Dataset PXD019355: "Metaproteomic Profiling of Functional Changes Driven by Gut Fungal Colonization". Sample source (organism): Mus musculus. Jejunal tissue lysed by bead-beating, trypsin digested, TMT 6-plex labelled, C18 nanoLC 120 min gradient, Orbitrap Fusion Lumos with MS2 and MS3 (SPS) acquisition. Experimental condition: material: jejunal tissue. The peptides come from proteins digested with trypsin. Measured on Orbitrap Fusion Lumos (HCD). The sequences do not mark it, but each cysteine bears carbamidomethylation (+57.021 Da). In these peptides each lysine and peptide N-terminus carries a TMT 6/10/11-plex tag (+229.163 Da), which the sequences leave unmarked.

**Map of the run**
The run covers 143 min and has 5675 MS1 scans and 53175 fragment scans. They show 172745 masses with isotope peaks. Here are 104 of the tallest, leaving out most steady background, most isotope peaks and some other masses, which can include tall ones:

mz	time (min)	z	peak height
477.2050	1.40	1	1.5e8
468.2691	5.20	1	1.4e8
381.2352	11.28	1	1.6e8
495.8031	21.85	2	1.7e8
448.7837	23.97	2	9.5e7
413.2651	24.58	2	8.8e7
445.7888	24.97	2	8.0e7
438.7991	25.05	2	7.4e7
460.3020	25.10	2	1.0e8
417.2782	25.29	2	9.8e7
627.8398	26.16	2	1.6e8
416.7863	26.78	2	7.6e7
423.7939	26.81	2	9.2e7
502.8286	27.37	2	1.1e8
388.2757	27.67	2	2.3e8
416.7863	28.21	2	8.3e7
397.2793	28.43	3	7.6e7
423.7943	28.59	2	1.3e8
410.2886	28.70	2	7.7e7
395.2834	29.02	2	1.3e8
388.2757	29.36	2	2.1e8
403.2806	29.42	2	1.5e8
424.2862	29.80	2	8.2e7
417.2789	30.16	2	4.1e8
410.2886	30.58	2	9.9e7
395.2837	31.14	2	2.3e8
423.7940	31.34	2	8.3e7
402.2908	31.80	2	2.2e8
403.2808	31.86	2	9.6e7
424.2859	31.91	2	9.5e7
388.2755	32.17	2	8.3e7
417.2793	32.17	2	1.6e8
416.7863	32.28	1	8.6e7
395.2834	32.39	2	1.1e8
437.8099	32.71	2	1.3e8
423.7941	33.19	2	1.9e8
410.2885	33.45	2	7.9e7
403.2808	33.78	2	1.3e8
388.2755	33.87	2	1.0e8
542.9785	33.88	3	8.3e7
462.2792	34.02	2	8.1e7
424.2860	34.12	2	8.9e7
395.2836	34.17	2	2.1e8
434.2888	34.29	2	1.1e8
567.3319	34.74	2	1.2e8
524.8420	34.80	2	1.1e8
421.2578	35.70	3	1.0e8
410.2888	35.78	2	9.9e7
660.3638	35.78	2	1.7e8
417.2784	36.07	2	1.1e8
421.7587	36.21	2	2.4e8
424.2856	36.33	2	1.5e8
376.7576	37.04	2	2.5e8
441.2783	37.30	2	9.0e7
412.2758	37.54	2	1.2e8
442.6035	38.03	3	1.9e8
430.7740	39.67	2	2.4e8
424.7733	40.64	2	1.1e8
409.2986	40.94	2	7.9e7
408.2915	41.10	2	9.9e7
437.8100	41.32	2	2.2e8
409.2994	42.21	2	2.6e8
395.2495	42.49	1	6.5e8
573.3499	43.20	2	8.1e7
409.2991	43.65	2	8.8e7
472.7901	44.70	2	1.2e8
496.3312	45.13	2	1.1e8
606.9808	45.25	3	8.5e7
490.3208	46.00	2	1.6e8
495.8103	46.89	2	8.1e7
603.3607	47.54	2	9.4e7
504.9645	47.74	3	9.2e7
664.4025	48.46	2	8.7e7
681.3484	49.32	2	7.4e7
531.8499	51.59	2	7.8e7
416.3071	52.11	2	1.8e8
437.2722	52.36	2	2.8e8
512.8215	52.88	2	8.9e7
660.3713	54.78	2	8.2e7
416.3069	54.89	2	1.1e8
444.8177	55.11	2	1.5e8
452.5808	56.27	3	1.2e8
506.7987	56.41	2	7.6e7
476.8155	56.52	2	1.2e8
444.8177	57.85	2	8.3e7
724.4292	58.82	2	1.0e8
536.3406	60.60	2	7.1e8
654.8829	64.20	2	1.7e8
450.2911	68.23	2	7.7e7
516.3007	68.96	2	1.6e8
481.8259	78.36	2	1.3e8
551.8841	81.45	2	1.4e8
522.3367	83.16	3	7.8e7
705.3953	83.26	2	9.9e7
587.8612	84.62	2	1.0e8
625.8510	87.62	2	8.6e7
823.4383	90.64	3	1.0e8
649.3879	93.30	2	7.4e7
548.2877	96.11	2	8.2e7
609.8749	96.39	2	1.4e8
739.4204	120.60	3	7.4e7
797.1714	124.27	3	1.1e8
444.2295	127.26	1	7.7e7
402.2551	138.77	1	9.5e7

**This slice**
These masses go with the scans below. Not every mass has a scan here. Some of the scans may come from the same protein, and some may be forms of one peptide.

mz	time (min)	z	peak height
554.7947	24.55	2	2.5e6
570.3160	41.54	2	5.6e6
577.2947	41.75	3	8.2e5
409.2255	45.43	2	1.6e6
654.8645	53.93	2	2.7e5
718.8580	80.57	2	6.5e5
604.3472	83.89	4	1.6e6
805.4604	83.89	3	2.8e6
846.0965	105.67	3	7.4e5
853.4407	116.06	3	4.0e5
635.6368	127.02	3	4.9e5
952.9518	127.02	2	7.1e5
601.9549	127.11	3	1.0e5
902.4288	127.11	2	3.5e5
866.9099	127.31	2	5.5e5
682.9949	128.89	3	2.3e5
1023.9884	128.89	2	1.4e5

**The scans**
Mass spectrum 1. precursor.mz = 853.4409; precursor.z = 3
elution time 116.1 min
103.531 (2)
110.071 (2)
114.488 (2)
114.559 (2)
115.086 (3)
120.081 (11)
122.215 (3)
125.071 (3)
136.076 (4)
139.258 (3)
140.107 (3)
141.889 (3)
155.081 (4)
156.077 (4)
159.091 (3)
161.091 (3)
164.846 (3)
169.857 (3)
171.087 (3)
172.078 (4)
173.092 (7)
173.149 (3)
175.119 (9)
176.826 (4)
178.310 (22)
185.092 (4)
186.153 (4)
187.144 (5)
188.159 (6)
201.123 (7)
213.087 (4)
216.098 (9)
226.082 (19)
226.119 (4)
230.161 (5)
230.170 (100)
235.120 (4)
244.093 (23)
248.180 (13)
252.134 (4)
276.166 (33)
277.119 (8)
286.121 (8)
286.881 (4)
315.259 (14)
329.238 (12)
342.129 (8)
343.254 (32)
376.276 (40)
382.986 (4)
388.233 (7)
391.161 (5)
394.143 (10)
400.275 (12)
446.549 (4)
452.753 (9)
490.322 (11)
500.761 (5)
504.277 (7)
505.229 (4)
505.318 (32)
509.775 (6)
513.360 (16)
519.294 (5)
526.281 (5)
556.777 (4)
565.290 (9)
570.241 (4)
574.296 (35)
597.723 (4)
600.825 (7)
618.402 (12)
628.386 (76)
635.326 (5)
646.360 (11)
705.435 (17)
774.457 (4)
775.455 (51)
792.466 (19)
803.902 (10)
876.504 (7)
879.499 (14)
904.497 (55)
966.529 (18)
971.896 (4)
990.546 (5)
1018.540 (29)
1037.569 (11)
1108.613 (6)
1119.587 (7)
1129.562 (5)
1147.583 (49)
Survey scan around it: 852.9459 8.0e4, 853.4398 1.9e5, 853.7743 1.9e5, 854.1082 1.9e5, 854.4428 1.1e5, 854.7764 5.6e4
Likeliest peptide: VALDFENEMATAASSSSLEK
Match confidence: confident, 99%
Not ruled out: none close
Protein: Actin, alpha cardiac muscle 1 (Actc1, P68033) (or a close relative)
Fragment matches: 376.276 y1 | 505.318 y2 | 618.402 y3 | 705.435 y4 | 792.466 y5 | 879.499 y6 | 966.529 y7 | 1037.569 y8 | 1108.613 y9 | 329.238 b1 | 400.275 b2 | 513.360 b3 | 628.386 b4 | 775.455 b5 | 904.497 b6 | 1018.540 b7 | 1147.583 b8 | 774.457 y5-H2O | 876.504 a6 | 990.546 a7 | 1119.587 a8 | 155.081 internal-AT-H2O | 173.092 internal-AT | 201.123 internal-SL | 216.098 internal-EN-CO | 226.082 internal-EN-H2O | 244.093 internal-EN | 277.119 internal-FE | 391.161 internal-FEN | 505.229 internal-LDFE | 120.081 immonium F | 230.170 cleaved tag

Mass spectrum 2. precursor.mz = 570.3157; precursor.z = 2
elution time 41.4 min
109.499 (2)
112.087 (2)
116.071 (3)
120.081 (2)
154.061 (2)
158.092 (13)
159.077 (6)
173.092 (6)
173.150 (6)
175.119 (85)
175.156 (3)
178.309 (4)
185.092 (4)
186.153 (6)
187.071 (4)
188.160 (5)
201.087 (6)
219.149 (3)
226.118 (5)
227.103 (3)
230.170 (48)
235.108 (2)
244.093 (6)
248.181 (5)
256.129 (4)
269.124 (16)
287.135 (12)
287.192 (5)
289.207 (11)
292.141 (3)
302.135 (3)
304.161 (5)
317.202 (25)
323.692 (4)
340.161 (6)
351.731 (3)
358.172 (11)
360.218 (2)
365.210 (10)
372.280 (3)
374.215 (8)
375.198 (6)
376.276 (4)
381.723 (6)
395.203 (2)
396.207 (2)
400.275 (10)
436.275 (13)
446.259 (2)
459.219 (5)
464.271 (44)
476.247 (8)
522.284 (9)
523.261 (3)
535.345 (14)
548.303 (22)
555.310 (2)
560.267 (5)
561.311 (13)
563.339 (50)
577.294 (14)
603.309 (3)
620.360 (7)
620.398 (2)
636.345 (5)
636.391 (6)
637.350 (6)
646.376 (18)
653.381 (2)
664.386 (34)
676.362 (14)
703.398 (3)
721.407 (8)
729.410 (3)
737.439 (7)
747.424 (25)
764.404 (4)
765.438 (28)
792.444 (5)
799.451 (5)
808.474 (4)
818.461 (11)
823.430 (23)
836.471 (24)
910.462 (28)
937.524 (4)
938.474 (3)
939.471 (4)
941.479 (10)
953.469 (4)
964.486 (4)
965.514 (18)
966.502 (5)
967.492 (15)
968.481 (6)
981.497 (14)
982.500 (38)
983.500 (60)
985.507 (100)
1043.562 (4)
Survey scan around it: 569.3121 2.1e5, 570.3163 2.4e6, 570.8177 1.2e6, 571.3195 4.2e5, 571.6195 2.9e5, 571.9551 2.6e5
Likeliest peptide: SFVTTAER
Match confidence: confident, 99%
Not ruled out: none close
Protein: Actin, alpha cardiac muscle 1 (Actc1, P68033) (or a close relative)
Fragment matches: 175.119 y1 | 304.161 y2 | 375.198 y3 | 476.247 y4 | 577.294 y5 | 676.362 y6 | 823.430 y7 | 317.202 b1 | 464.271 b2 | 563.339 b3 | 664.386 b4 | 765.438 b5 | 836.471 b6 | 965.514 b7 | 158.092 y1-NH3 | 287.135 y2-NH3 | 358.172 y3-NH3 | 459.219 y4-NH3 | 560.267 y5-NH3 | 446.259 b2-H2O | 646.376 b4-H2O | 747.424 b5-H2O | 818.461 b6-H2O | 289.207 a1 | 436.275 a2 | 535.345 a3 | 636.391 a4 | 737.439 a5 | 808.474 a6 | 937.524 a7 | 561.311 precursor-H2O 2+ | 173.092 internal-TA | 201.087 internal-AE | 302.135 internal-TAE | 112.087 immonium R-NH3 | 120.081 immonium F | 230.170 cleaved tag

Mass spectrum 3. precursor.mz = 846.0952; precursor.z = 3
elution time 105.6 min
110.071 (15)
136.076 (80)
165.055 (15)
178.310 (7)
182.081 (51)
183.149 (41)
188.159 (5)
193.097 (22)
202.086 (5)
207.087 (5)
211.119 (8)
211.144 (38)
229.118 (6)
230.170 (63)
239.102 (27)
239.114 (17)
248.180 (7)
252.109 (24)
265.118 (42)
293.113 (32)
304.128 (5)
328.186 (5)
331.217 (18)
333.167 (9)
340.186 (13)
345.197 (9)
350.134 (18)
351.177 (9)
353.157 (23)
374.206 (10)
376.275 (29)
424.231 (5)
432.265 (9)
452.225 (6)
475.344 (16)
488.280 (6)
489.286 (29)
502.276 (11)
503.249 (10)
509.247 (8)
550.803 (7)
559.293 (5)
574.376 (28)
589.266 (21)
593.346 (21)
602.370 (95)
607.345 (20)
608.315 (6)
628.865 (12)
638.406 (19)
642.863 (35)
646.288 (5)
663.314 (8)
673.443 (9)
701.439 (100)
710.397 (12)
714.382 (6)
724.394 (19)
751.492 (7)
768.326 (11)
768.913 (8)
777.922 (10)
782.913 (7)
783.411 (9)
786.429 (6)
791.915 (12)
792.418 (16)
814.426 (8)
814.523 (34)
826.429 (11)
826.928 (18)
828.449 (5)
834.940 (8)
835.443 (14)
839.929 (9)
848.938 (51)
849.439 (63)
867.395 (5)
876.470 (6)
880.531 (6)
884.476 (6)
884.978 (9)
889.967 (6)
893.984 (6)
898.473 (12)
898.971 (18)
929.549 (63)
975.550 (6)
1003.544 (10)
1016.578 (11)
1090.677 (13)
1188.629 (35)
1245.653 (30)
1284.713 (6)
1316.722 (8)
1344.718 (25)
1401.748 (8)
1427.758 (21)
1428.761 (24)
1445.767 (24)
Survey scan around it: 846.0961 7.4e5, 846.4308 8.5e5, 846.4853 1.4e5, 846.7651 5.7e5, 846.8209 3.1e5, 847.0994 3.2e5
Likeliest peptide: TTGIVLDSGDGVTHNVPIYEGY
Match confidence: confident, 99%
Not ruled out: none close
Protein: Actin, alpha cardiac muscle 1 (Actc1, P68033) (or a close relative)
Fragment matches: 182.081 y1 | 239.102 y2 | 331.217 b1 | 432.265 b2 | 489.286 b3 | 602.370 b4 | 701.439 b5 | 814.523 b6 | 929.549 b7 | 1016.578 b8 | 1188.629 b10 | 1245.653 b11 | 1344.718 b12 | 1445.767 b13 | 791.915 b14 2+ | 848.938 b15 2+ | 898.473 b16 2+ | 1003.544 b18 2+ | 350.134 y3-H2O | 1427.758 b13-H2O | 782.913 b14-H2O 2+ | 839.929 b15-H2O 2+ | 889.967 b16-NH3 2+ | 574.376 a4 | 673.443 a5 | 1316.722 a12 | 183.149 internal-PI-CO | 211.119 internal-TH-CO | 211.144 internal-PI | 229.118 internal-LD | 239.114 internal-TH | 252.109 internal-HN | 265.118 internal-YE-CO | 293.113 internal-YE | 328.186 internal-VLD | 351.177 internal-HNV | 353.157 internal-THN | 374.206 internal-PIY | 452.225 internal-VTHN | 503.249 internal-PIYE | 110.071 immonium H | 136.076 immonium Y | 230.170 cleaved tag | 783.411 b14-H2O 2+ M+1 | 792.418 b14 2+ M+1 | 849.439 b15 2+ M+1 | 898.971 b16 2+ M+1 | 1428.761 b13-H2O M+1

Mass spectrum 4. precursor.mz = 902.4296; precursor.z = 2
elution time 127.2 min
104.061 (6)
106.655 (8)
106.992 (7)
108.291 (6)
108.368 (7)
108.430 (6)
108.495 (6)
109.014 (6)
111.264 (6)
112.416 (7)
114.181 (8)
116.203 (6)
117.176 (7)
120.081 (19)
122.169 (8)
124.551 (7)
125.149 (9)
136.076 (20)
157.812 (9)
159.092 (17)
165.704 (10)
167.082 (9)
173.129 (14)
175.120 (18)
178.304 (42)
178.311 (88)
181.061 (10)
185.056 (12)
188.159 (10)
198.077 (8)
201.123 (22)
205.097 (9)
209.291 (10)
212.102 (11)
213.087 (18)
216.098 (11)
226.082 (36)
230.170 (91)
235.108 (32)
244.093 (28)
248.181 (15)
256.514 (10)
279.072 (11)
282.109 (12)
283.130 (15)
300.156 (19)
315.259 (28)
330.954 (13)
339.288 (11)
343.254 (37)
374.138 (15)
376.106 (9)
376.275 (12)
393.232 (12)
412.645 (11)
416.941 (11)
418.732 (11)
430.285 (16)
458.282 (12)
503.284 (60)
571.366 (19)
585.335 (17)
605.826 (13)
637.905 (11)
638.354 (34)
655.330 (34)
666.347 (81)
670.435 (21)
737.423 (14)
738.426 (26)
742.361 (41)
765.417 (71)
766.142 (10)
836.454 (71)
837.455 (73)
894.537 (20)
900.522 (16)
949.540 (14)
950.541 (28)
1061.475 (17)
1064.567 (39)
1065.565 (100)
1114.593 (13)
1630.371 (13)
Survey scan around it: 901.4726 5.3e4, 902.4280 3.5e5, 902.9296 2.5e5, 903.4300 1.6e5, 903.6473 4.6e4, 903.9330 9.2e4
Likeliest peptide: LCYVALDFENEMA
Match confidence: confident, 99%
Not ruled out: none close
Protein: Actin, alpha cardiac muscle 1 (Actc1, P68033) (or a close relative)
Fragment matches: 343.254 b1 | 503.284 b2 | 666.347 b3 | 765.417 b4 | 836.454 b5 | 949.540 b6 | 1064.567 b7 | 315.259 a1 | 638.354 a3 | 737.423 a4 | 300.156 internal-ALD | 120.081 immonium F | 136.076 immonium Y | 230.170 cleaved tag | 837.455 b5 M+1

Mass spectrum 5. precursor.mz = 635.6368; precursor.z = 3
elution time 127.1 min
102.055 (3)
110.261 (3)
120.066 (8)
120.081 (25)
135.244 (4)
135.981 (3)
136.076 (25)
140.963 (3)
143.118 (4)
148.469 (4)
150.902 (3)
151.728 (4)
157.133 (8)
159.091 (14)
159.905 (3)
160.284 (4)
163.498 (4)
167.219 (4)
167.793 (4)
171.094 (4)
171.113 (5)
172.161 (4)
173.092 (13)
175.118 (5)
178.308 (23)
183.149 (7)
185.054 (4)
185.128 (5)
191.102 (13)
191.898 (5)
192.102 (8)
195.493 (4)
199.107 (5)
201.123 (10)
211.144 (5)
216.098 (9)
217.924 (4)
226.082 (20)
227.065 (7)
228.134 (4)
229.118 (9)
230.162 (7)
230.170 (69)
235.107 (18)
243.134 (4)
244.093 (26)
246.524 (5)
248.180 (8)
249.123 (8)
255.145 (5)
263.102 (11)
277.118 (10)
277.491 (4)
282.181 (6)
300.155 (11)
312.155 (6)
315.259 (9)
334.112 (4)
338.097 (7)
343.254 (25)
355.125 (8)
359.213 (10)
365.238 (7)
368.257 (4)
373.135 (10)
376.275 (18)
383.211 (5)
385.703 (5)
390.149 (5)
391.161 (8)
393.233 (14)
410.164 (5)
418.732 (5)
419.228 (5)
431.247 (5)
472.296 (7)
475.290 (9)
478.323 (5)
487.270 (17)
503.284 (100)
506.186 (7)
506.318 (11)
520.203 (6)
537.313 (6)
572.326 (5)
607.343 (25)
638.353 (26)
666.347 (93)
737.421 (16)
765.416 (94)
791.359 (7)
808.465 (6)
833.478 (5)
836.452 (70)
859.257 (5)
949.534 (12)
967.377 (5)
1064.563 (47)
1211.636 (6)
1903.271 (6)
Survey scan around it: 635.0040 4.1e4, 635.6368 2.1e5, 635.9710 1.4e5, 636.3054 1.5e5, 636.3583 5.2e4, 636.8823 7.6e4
Relative to scan 4, the neutral mass is about 101.04 Da heavier. Recurring here: scan 4's b1, b2, b3, b4, b5, b6 and b7.
Likeliest peptide: LCYVALDFENEMAT
Match confidence: confident, 99%
Not ruled out: none close
Protein: Actin, alpha cardiac muscle 1 (Actc1, P68033) (or a close relative)
Fragment matches: 120.066 y1 | 191.102 y2 | 343.254 b1 | 503.284 b2 | 666.347 b3 | 765.416 b4 | 836.452 b5 | 949.534 b6 | 1064.563 b7 | 1211.636 b8 | 102.055 y1-H2O | 173.092 y2-H2O | 315.259 a1 | 475.290 a2 | 638.353 a3 | 737.421 a4 | 143.118 internal-VA-CO | 157.133 internal-AL-CO | 171.113 internal-VA | 185.128 internal-AL | 201.123 internal-LD-CO | 216.098 internal-EN-CO | 226.082 internal-EN-H2O | 229.118 internal-LD | 235.107 internal-DF-CO | 244.093 internal-EN | 249.123 internal-FE-CO | 263.102 internal-DF | 277.118 internal-FE | 300.155 internal-ALD | 355.125 internal-ENE-H2O | 373.135 internal-ENE | 391.161 internal-FEN | 506.186 internal-DFEN | 520.203 internal-FENE | 120.081 immonium F | 136.076 immonium Y | 230.170 cleaved tag

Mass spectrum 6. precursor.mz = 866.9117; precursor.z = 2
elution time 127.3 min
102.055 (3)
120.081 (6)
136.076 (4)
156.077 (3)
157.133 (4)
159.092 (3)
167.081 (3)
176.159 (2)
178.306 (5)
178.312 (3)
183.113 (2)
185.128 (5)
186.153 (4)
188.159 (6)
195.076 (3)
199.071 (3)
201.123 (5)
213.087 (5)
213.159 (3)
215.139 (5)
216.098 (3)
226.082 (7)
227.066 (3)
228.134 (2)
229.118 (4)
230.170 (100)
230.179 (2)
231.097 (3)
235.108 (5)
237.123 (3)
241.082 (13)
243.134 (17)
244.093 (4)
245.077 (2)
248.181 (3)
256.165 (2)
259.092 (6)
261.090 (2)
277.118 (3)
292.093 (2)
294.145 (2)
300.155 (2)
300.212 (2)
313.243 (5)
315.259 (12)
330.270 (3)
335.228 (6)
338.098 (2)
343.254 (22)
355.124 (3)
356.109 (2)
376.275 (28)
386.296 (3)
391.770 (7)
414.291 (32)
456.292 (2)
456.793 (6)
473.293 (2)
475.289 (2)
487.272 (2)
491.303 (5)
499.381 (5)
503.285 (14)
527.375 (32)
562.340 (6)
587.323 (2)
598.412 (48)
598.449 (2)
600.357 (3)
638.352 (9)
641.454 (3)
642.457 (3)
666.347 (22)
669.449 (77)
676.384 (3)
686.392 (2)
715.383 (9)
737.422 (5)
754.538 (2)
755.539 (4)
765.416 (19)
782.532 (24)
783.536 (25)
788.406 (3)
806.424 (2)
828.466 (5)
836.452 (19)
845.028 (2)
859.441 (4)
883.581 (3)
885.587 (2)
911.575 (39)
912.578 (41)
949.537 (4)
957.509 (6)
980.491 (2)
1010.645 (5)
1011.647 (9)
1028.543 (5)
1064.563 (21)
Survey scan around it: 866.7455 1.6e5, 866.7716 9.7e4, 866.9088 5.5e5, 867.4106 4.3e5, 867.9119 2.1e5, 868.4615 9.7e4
Compared with scan 4, the neutral mass is about 71.04 Da lighter. Recurring here: that scan's b1, b2, b3, b4, b5, b6 and b7.
Likeliest peptide: LCYVALDFENEM
Match confidence: confident, 99%
Not ruled out: none close
Protein: Actin, alpha cardiac muscle 1 (Actc1, P68033) (or a close relative)
Fragment matches: 343.254 b1 | 503.285 b2 | 666.347 b3 | 765.416 b4 | 836.452 b5 | 949.537 b6 | 1064.563 b7 | 261.090 y2-H2O | 315.259 a1 | 475.289 a2 | 638.352 a3 | 737.422 a4 | 102.055 immonium E | 120.081 immonium F | 136.076 immonium Y | 230.170 cleaved tag

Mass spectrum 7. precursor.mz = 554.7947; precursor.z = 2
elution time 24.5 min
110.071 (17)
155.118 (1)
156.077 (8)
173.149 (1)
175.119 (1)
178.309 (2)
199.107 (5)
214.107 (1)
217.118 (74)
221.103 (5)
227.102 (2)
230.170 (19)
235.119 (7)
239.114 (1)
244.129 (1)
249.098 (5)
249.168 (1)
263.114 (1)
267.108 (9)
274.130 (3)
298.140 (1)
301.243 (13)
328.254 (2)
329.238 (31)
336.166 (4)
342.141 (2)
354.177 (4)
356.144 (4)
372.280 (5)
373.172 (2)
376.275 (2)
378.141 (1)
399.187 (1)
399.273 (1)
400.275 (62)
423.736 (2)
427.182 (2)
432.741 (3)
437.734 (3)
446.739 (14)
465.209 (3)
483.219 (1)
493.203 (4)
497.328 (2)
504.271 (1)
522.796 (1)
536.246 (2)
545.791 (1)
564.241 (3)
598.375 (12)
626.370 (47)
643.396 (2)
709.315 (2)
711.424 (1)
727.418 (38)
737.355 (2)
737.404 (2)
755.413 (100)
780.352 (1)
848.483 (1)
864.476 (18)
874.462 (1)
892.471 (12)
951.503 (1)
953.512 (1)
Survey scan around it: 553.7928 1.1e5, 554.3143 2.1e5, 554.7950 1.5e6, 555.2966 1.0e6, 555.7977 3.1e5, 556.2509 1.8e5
Likeliest peptide: VAPEEHPT
Match confidence: confident, 99%
Not ruled out: none close
Protein: Actin, alpha cardiac muscle 1 (Actc1, P68033) (or a close relative)
Fragment matches: 217.118 y2 | 354.177 y3 | 483.219 y4 | 709.315 y6 | 780.352 y7 | 329.238 b1 | 400.275 b2 | 497.328 b3 | 626.370 b4 | 755.413 b5 | 892.471 b6 | 446.739 b6 2+ | 199.107 y2-H2O | 336.166 y3-H2O | 465.209 y4-H2O | 737.404 b5-H2O | 874.462 b6-H2O | 437.734 b6-H2O 2+ | 301.243 a1 | 372.280 a2 | 598.375 a4 | 727.418 a5 | 864.476 a6 | 545.791 precursor-H2O 2+ | 227.102 internal-PE | 235.119 internal-HP | 239.114 internal-EH-CO | 249.098 internal-EH-H2O | 267.108 internal-EH | 298.140 internal-APE | 356.144 internal-PEE | 427.182 internal-APEE | 493.203 internal-PEEH | 110.071 immonium H | 230.170 cleaved tag

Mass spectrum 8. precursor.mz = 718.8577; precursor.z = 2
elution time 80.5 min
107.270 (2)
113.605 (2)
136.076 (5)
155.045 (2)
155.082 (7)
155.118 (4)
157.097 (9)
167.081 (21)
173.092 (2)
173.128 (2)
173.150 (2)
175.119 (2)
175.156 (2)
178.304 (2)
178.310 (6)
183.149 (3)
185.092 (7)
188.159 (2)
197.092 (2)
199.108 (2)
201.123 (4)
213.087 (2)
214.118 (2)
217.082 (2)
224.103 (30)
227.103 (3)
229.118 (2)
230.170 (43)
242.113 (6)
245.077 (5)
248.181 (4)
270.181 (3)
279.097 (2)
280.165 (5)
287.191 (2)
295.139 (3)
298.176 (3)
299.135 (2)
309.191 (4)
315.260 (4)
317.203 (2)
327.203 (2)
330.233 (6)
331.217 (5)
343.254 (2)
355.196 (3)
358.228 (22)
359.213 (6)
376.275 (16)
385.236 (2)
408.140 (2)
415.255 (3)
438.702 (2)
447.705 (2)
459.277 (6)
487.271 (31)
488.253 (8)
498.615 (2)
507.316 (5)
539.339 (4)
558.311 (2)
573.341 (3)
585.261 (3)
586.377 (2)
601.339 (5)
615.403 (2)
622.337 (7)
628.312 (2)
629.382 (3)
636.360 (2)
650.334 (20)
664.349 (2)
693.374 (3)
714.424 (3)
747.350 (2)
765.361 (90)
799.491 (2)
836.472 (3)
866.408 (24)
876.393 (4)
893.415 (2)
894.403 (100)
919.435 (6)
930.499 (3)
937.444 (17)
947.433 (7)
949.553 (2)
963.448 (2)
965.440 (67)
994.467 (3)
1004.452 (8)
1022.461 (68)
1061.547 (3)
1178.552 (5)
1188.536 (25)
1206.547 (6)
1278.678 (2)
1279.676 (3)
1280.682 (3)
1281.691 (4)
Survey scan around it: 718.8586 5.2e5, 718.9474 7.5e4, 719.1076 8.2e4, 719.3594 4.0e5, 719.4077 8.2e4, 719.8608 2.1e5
Likeliest peptide: QEYDEAGPSIV
Match confidence: confident, 99%
Not ruled out: none close
Protein: Actin, alpha cardiac muscle 1 (Actc1, P68033) (or a close relative)
Fragment matches: 415.255 y4 | 358.228 b1 | 487.271 b2 | 650.334 b3 | 765.361 b4 | 894.403 b5 | 965.440 b6 | 1022.461 b7 | 1206.547 b9 | 747.350 b4-H2O | 876.393 b5-H2O | 947.433 b6-H2O | 1004.452 b7-H2O | 1188.536 b9-H2O | 330.233 a1 | 459.277 a2 | 622.337 a3 | 866.408 a5 | 937.444 a6 | 994.467 a7 | 1178.552 a9 | 155.082 internal-GP | 157.097 internal-PS-CO | 167.081 internal-PS-H2O | 173.128 internal-SI-CO | 185.092 internal-PS | 201.123 internal-SI | 217.082 internal-DE-CO | 224.103 internal-GPS-H2O | 242.113 internal-GPS | 245.077 internal-DE | 279.097 internal-YD | 280.165 internal-PSI-H2O | 298.176 internal-PSI | 355.196 internal-GPSI | 408.140 internal-EYD | 136.076 immonium Y | 230.170 cleaved tag

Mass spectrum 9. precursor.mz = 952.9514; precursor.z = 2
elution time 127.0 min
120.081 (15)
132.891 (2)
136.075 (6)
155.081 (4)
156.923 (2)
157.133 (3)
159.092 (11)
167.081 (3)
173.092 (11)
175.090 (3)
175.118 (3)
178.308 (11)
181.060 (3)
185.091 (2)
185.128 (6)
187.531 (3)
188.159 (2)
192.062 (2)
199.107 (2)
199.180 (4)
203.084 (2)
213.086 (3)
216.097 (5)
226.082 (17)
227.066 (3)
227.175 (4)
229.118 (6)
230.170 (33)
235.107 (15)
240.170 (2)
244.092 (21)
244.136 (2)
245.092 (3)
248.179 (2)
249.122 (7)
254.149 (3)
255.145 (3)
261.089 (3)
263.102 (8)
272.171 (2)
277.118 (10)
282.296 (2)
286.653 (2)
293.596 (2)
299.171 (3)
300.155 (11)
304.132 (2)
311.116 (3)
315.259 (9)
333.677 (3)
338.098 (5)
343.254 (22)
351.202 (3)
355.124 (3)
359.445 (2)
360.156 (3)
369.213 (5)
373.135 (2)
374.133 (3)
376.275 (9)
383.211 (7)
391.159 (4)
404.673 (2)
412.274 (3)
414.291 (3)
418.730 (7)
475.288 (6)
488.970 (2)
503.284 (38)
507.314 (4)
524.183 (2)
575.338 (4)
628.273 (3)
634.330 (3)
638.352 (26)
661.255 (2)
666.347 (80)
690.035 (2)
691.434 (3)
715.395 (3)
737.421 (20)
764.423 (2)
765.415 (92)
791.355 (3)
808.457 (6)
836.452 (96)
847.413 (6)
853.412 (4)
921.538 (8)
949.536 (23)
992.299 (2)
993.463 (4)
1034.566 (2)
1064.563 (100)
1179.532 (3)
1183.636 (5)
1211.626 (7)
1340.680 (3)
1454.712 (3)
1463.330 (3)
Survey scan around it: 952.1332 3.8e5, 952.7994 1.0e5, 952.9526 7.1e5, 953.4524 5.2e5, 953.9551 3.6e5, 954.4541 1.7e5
Same neutral mass as scan 5, at another charge and at about the same time. Recurring here: scan 5's b1, b2, b3, b4, b5, b6, b7 and b8.
Likeliest peptide: LCYVALDFENEMAT
Match confidence: confident, 99%
Not ruled out: none close
Protein: Actin, alpha cardiac muscle 1 (Actc1, P68033) (or a close relative)
Fragment matches: 343.254 b1 | 503.284 b2 | 666.347 b3 | 765.415 b4 | 836.452 b5 | 949.536 b6 | 1064.563 b7 | 1211.626 b8 | 1340.680 b9 | 1454.712 b10 | 173.092 y2-H2O | 304.132 y3-H2O | 315.259 a1 | 475.288 a2 | 638.352 a3 | 737.421 a4 | 808.457 a5 | 921.538 a6 | 1183.636 a8 | 157.133 internal-AL-CO | 175.090 internal-MA-CO | 185.128 internal-AL | 203.084 internal-MA | 216.097 internal-EN-CO | 226.082 internal-EN-H2O | 229.118 internal-LD | 235.107 internal-DF-CO | 244.092 internal-EN | 249.122 internal-FE-CO | 261.089 internal-EM | 263.102 internal-DF | 277.118 internal-FE | 300.155 internal-ALD | 355.124 internal-ENE-H2O | 373.135 internal-ENE | 391.159 internal-FEN | 120.081 immonium F | 136.075 immonium Y | 230.170 cleaved tag

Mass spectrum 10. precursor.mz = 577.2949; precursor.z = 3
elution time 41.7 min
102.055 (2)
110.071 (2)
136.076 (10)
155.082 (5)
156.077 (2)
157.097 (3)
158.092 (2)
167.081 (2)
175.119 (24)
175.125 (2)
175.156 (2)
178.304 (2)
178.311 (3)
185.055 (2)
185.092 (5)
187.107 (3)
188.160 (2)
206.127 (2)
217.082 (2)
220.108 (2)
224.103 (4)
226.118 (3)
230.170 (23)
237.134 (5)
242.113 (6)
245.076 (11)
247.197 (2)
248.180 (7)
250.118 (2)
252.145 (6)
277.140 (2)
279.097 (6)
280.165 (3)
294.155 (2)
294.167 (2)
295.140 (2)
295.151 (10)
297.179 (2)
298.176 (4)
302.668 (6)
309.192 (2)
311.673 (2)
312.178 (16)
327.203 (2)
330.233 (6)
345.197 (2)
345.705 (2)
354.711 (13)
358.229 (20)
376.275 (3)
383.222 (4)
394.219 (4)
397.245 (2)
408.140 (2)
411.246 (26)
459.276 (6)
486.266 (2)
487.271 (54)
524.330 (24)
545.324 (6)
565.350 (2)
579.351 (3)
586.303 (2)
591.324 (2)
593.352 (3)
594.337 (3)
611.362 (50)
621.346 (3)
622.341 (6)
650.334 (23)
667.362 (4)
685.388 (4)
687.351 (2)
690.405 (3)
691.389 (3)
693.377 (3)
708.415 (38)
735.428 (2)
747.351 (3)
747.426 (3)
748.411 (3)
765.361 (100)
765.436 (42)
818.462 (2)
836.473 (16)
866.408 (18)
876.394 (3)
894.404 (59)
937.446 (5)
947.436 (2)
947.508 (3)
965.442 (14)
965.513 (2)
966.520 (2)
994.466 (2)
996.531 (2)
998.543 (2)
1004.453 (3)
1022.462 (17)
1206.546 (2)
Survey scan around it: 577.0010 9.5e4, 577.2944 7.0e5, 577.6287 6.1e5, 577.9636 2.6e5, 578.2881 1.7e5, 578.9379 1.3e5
Relative to scan 8, this peptide measures about 293.16 Da heavier. Shared peaks include scan 8's b1, b2, b3, b4, b5, b6, b7 and b9. Moved by the same mass: scan 8's y4 to 708.415 (y6 here).
Likeliest peptide: QEYDEAGPSIVHR
Match confidence: confident, 99%
Not ruled out: none close
Protein: Actin, alpha cardiac muscle 1 (Actc1, P68033) (or a close relative)
Fragment matches: 175.119 y1 | 312.178 y2 | 411.246 y3 | 206.127 y3 2+ | 524.330 y4 | 611.362 y5 | 708.415 y6 | 354.711 y6 2+ | 765.436 y7 | 383.222 y7 2+ | 836.473 y8 | 965.513 y9 | 358.229 b1 | 487.271 b2 | 650.334 b3 | 765.361 b4 | 894.404 b5 | 965.442 b6 | 1022.462 b7 | 1206.546 b9 | 158.092 y1-NH3 | 294.167 y2-H2O | 295.151 y2-NH3 | 394.219 y3-NH3 | 593.352 y5-H2O | 594.337 y5-NH3 | 297.179 y5-H2O 2+ | 690.405 y6-H2O | 691.389 y6-NH3 | 345.705 y6-H2O 2+ | 747.426 y7-H2O | 748.411 y7-NH3 | 818.462 y8-H2O | 947.508 y9-H2O | 747.351 b4-H2O | 876.394 b5-H2O | 947.436 b6-H2O | 1004.453 b7-H2O | 330.233 a1 | 459.276 a2 | 622.341 a3 | 866.408 a5 | 937.446 a6 | 994.466 a7 | 155.082 internal-GP | 157.097 internal-PS-CO | 167.081 internal-PS-H2O | 185.092 internal-PS | 217.082 internal-DE-CO | 224.103 internal-GPS-H2O | 226.118 internal-AGP | 237.134 internal-VH | 242.113 internal-GPS | 245.076 internal-DE | 279.097 internal-YD | 280.165 internal-PSI-H2O | 298.176 internal-PSI | 397.245 internal-PSIV | 408.140 internal-EYD | 102.055 immonium E | 110.071 immonium H | 136.076 immonium Y | 230.170 cleaved tag | 966.520 y9 M+1

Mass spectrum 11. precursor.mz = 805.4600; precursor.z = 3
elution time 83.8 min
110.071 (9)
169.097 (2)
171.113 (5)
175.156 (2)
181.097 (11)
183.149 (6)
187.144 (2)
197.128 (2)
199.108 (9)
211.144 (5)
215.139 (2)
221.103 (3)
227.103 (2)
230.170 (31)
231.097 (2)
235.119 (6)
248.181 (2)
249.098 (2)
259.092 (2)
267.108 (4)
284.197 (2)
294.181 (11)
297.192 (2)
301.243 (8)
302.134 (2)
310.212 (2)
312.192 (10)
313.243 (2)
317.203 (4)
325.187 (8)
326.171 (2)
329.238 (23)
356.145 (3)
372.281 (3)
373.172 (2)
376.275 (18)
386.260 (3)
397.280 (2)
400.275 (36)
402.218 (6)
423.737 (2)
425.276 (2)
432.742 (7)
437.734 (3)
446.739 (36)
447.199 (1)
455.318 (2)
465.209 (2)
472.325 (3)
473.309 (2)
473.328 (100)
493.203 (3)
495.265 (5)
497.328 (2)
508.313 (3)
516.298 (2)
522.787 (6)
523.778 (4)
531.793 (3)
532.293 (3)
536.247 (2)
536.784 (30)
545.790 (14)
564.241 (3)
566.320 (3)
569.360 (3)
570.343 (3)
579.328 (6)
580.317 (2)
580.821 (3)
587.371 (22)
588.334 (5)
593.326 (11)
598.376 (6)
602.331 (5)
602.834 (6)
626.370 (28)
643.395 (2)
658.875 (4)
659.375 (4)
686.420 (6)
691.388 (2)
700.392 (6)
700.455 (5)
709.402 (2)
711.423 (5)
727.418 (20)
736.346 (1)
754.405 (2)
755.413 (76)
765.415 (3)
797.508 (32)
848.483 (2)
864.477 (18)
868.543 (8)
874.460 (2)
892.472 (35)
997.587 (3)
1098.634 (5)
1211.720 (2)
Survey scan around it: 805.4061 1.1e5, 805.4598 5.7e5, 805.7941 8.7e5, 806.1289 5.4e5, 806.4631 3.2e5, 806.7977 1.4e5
Relative to scan 7, this peptide measures about 1305.78 Da heavier. Recurring here: that scan's b1, b2, b3, b4, b5, b6 and b6 2+.
Likeliest peptide: VAPEEHPTLLTEAPLNPK
Match confidence: confident, 99%
Not ruled out: none close
Protein: Actin, alpha cardiac muscle 1 (Actc1, P68033) (or a close relative)
Fragment matches: 376.275 y1 | 473.328 y2 | 587.371 y3 | 700.455 y4 | 797.508 y5 | 868.543 y6 | 997.587 y7 | 1098.634 y8 | 1211.720 y9 | 329.238 b1 | 400.275 b2 | 497.328 b3 | 626.370 b4 | 755.413 b5 | 892.472 b6 | 446.739 b6 2+ | 495.265 b7 2+ | 545.790 b8 2+ | 602.331 b9 2+ | 658.875 b10 2+ | 709.402 b11 2+ | 455.318 y2-H2O | 569.360 y3-H2O | 570.343 y3-NH3 | 874.460 b6-H2O | 437.734 b6-H2O 2+ | 536.784 b8-H2O 2+ | 593.326 b9-H2O 2+ | 700.392 b11-H2O 2+ | 301.243 a1 | 372.281 a2 | 598.376 a4 | 727.418 a5 | 864.477 a6 | 169.097 internal-AP | 171.113 internal-PT-CO | 181.097 internal-PT-H2O | 183.149 internal-PL-CO | 187.144 internal-TL-CO | 197.128 internal-TL-H2O | 199.108 internal-PT | 211.144 internal-PL | 215.139 internal-TL | 227.103 internal-PE | 231.097 internal-TE | 235.119 internal-HP | 249.098 internal-EH-H2O | 259.092 internal-EE | 267.108 internal-EH | 294.181 internal-PTL-H2O | 302.134 internal-TEA | 312.192 internal-PTL | 325.187 internal-PLN | 356.145 internal-PEE | 425.276 internal-PTLL | 465.209 internal-EHPT | 493.203 internal-PEEH | 110.071 immonium H | 230.170 cleaved tag | 602.834 b9 2+ M+1 | 659.375 b10 2+ M+1

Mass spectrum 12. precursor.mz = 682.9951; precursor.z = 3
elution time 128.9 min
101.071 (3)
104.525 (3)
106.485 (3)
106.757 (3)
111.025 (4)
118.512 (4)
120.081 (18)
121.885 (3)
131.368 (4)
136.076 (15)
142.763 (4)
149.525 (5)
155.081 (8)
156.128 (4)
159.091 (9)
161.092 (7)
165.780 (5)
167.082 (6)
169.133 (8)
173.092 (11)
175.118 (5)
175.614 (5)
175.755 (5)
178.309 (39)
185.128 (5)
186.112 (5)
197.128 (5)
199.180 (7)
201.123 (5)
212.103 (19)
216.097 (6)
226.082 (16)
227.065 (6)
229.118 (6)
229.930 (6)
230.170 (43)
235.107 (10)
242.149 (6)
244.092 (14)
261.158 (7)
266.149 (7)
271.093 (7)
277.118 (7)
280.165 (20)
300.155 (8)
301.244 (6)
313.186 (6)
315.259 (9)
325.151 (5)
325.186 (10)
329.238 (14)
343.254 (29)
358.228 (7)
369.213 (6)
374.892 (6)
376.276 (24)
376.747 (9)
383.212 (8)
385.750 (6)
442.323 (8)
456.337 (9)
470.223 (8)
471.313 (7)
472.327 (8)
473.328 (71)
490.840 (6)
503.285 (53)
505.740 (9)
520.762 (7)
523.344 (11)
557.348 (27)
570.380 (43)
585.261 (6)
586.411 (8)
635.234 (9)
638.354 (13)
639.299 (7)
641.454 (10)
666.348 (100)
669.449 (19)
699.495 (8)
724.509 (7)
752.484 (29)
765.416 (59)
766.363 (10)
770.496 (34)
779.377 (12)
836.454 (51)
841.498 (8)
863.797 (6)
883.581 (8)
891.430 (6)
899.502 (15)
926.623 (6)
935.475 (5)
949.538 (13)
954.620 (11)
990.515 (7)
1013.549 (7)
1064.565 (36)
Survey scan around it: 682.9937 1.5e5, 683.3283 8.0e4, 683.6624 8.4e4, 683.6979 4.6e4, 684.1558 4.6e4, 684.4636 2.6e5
Against scan 5, the neutral mass is about 142.07 Da heavier. Recurring here: that scan's b1, b2, b3, b4, b5, b6 and b7.
Likeliest peptide: LCYVALDFENEMATAA
Match confidence: confident, 99%
Not ruled out: none close
Protein: Actin, alpha cardiac muscle 1 (Actc1, P68033) (or a close relative)
Fragment matches: 161.092 y2 | 343.254 b1 | 503.285 b2 | 666.348 b3 | 765.416 b4 | 836.454 b5 | 949.538 b6 | 1064.565 b7 | 315.259 a1 | 638.354 a3 | 300.155 internal-ALD | 120.081 immonium F | 136.076 immonium Y | 230.170 cleaved tag

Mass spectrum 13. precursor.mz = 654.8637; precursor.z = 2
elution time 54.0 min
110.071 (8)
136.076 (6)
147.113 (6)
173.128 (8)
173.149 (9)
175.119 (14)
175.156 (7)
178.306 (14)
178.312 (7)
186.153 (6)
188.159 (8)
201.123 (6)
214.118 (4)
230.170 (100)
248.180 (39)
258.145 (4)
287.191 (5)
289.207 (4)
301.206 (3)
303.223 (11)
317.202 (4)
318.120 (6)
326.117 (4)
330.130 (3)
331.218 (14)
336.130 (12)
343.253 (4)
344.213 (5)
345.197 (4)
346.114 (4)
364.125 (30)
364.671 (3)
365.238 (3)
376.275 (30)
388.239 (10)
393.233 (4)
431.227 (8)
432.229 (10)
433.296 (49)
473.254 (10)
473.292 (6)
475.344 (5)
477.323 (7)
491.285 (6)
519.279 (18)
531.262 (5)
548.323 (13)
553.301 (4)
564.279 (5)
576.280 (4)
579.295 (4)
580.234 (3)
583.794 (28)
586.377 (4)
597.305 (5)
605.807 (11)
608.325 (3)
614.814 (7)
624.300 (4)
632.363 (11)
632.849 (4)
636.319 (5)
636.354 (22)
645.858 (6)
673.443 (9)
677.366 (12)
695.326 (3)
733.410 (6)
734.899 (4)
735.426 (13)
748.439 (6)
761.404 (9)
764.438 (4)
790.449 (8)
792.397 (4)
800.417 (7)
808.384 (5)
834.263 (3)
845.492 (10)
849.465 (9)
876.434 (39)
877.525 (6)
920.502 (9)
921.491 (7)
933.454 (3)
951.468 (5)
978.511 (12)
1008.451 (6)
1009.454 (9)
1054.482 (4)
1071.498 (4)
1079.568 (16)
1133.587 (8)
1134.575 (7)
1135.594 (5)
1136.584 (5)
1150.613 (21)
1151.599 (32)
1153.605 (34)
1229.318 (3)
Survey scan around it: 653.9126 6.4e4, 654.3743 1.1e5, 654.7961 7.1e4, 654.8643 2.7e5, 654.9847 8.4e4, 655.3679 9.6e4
Likeliest peptide: TGMLEDGK
Match confidence: confident, 99%
Not ruled out: none close
Protein: Peptidyl-prolyl cis-trans isomerase FKBP1A (Fkbp1a, P26883)
Fragment matches: 376.275 y1 | 433.296 y2 | 548.323 y3 | 677.366 y4 | 790.449 y5 | 921.491 y6 | 978.511 y7 | 331.218 b1 | 388.239 b2 | 519.279 b3 | 632.363 b4 | 761.404 b5 | 876.434 b6 | 933.454 b7 | 303.223 a1 | 491.285 a3 | 733.410 a5 | 645.858 precursor-H2O 2+ | 230.170 cleaved tag

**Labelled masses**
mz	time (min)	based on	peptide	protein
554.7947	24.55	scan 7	VAPEEHPT	Actc1 (or a close relative)
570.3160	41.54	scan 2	SFVTTAER	Actc1 (or a close relative)
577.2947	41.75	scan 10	QEYDEAGPSIVHR	Actc1 (or a close relative)
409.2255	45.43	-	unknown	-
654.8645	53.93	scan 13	TGMLEDGK	Fkbp1a
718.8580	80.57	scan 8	QEYDEAGPSIV	Actc1 (or a close relative)
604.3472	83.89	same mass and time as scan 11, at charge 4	VAPEEHPTLLTEAPLNPK	Actc1 (or a close relative)
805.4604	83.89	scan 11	VAPEEHPTLLTEAPLNPK	Actc1 (or a close relative)
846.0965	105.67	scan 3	TTGIVLDSGDGVTHNVPIYEGY	Actc1 (or a close relative)
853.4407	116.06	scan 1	VALDFENEMATAASSSSLEK	Actc1 (or a close relative)
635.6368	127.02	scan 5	LCYVALDFENEMAT	Actc1 (or a close relative)
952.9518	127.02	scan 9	LCYVALDFENEMAT	Actc1 (or a close relative)
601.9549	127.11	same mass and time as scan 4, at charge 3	LCYVALDFENEMA	Actc1 (or a close relative)
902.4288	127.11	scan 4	LCYVALDFENEMA	Actc1 (or a close relative)
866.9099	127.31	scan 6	LCYVALDFENEM	Actc1 (or a close relative)
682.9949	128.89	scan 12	LCYVALDFENEMATAA	Actc1 (or a close relative)
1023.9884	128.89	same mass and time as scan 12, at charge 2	LCYVALDFENEMATAA	Actc1 (or a close relative)

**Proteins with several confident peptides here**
- Scans 1, 2, 3, 4, 5, 6, 7, 8, 9, 10, 11 and 12: 11 peptides of Actin, alpha cardiac muscle 1 (Actc1, P68033). These scans cover residues 98-115, 150-171, 201-208, 218-240 and 362-374 of its 377 residues. Each could also come from a close relative.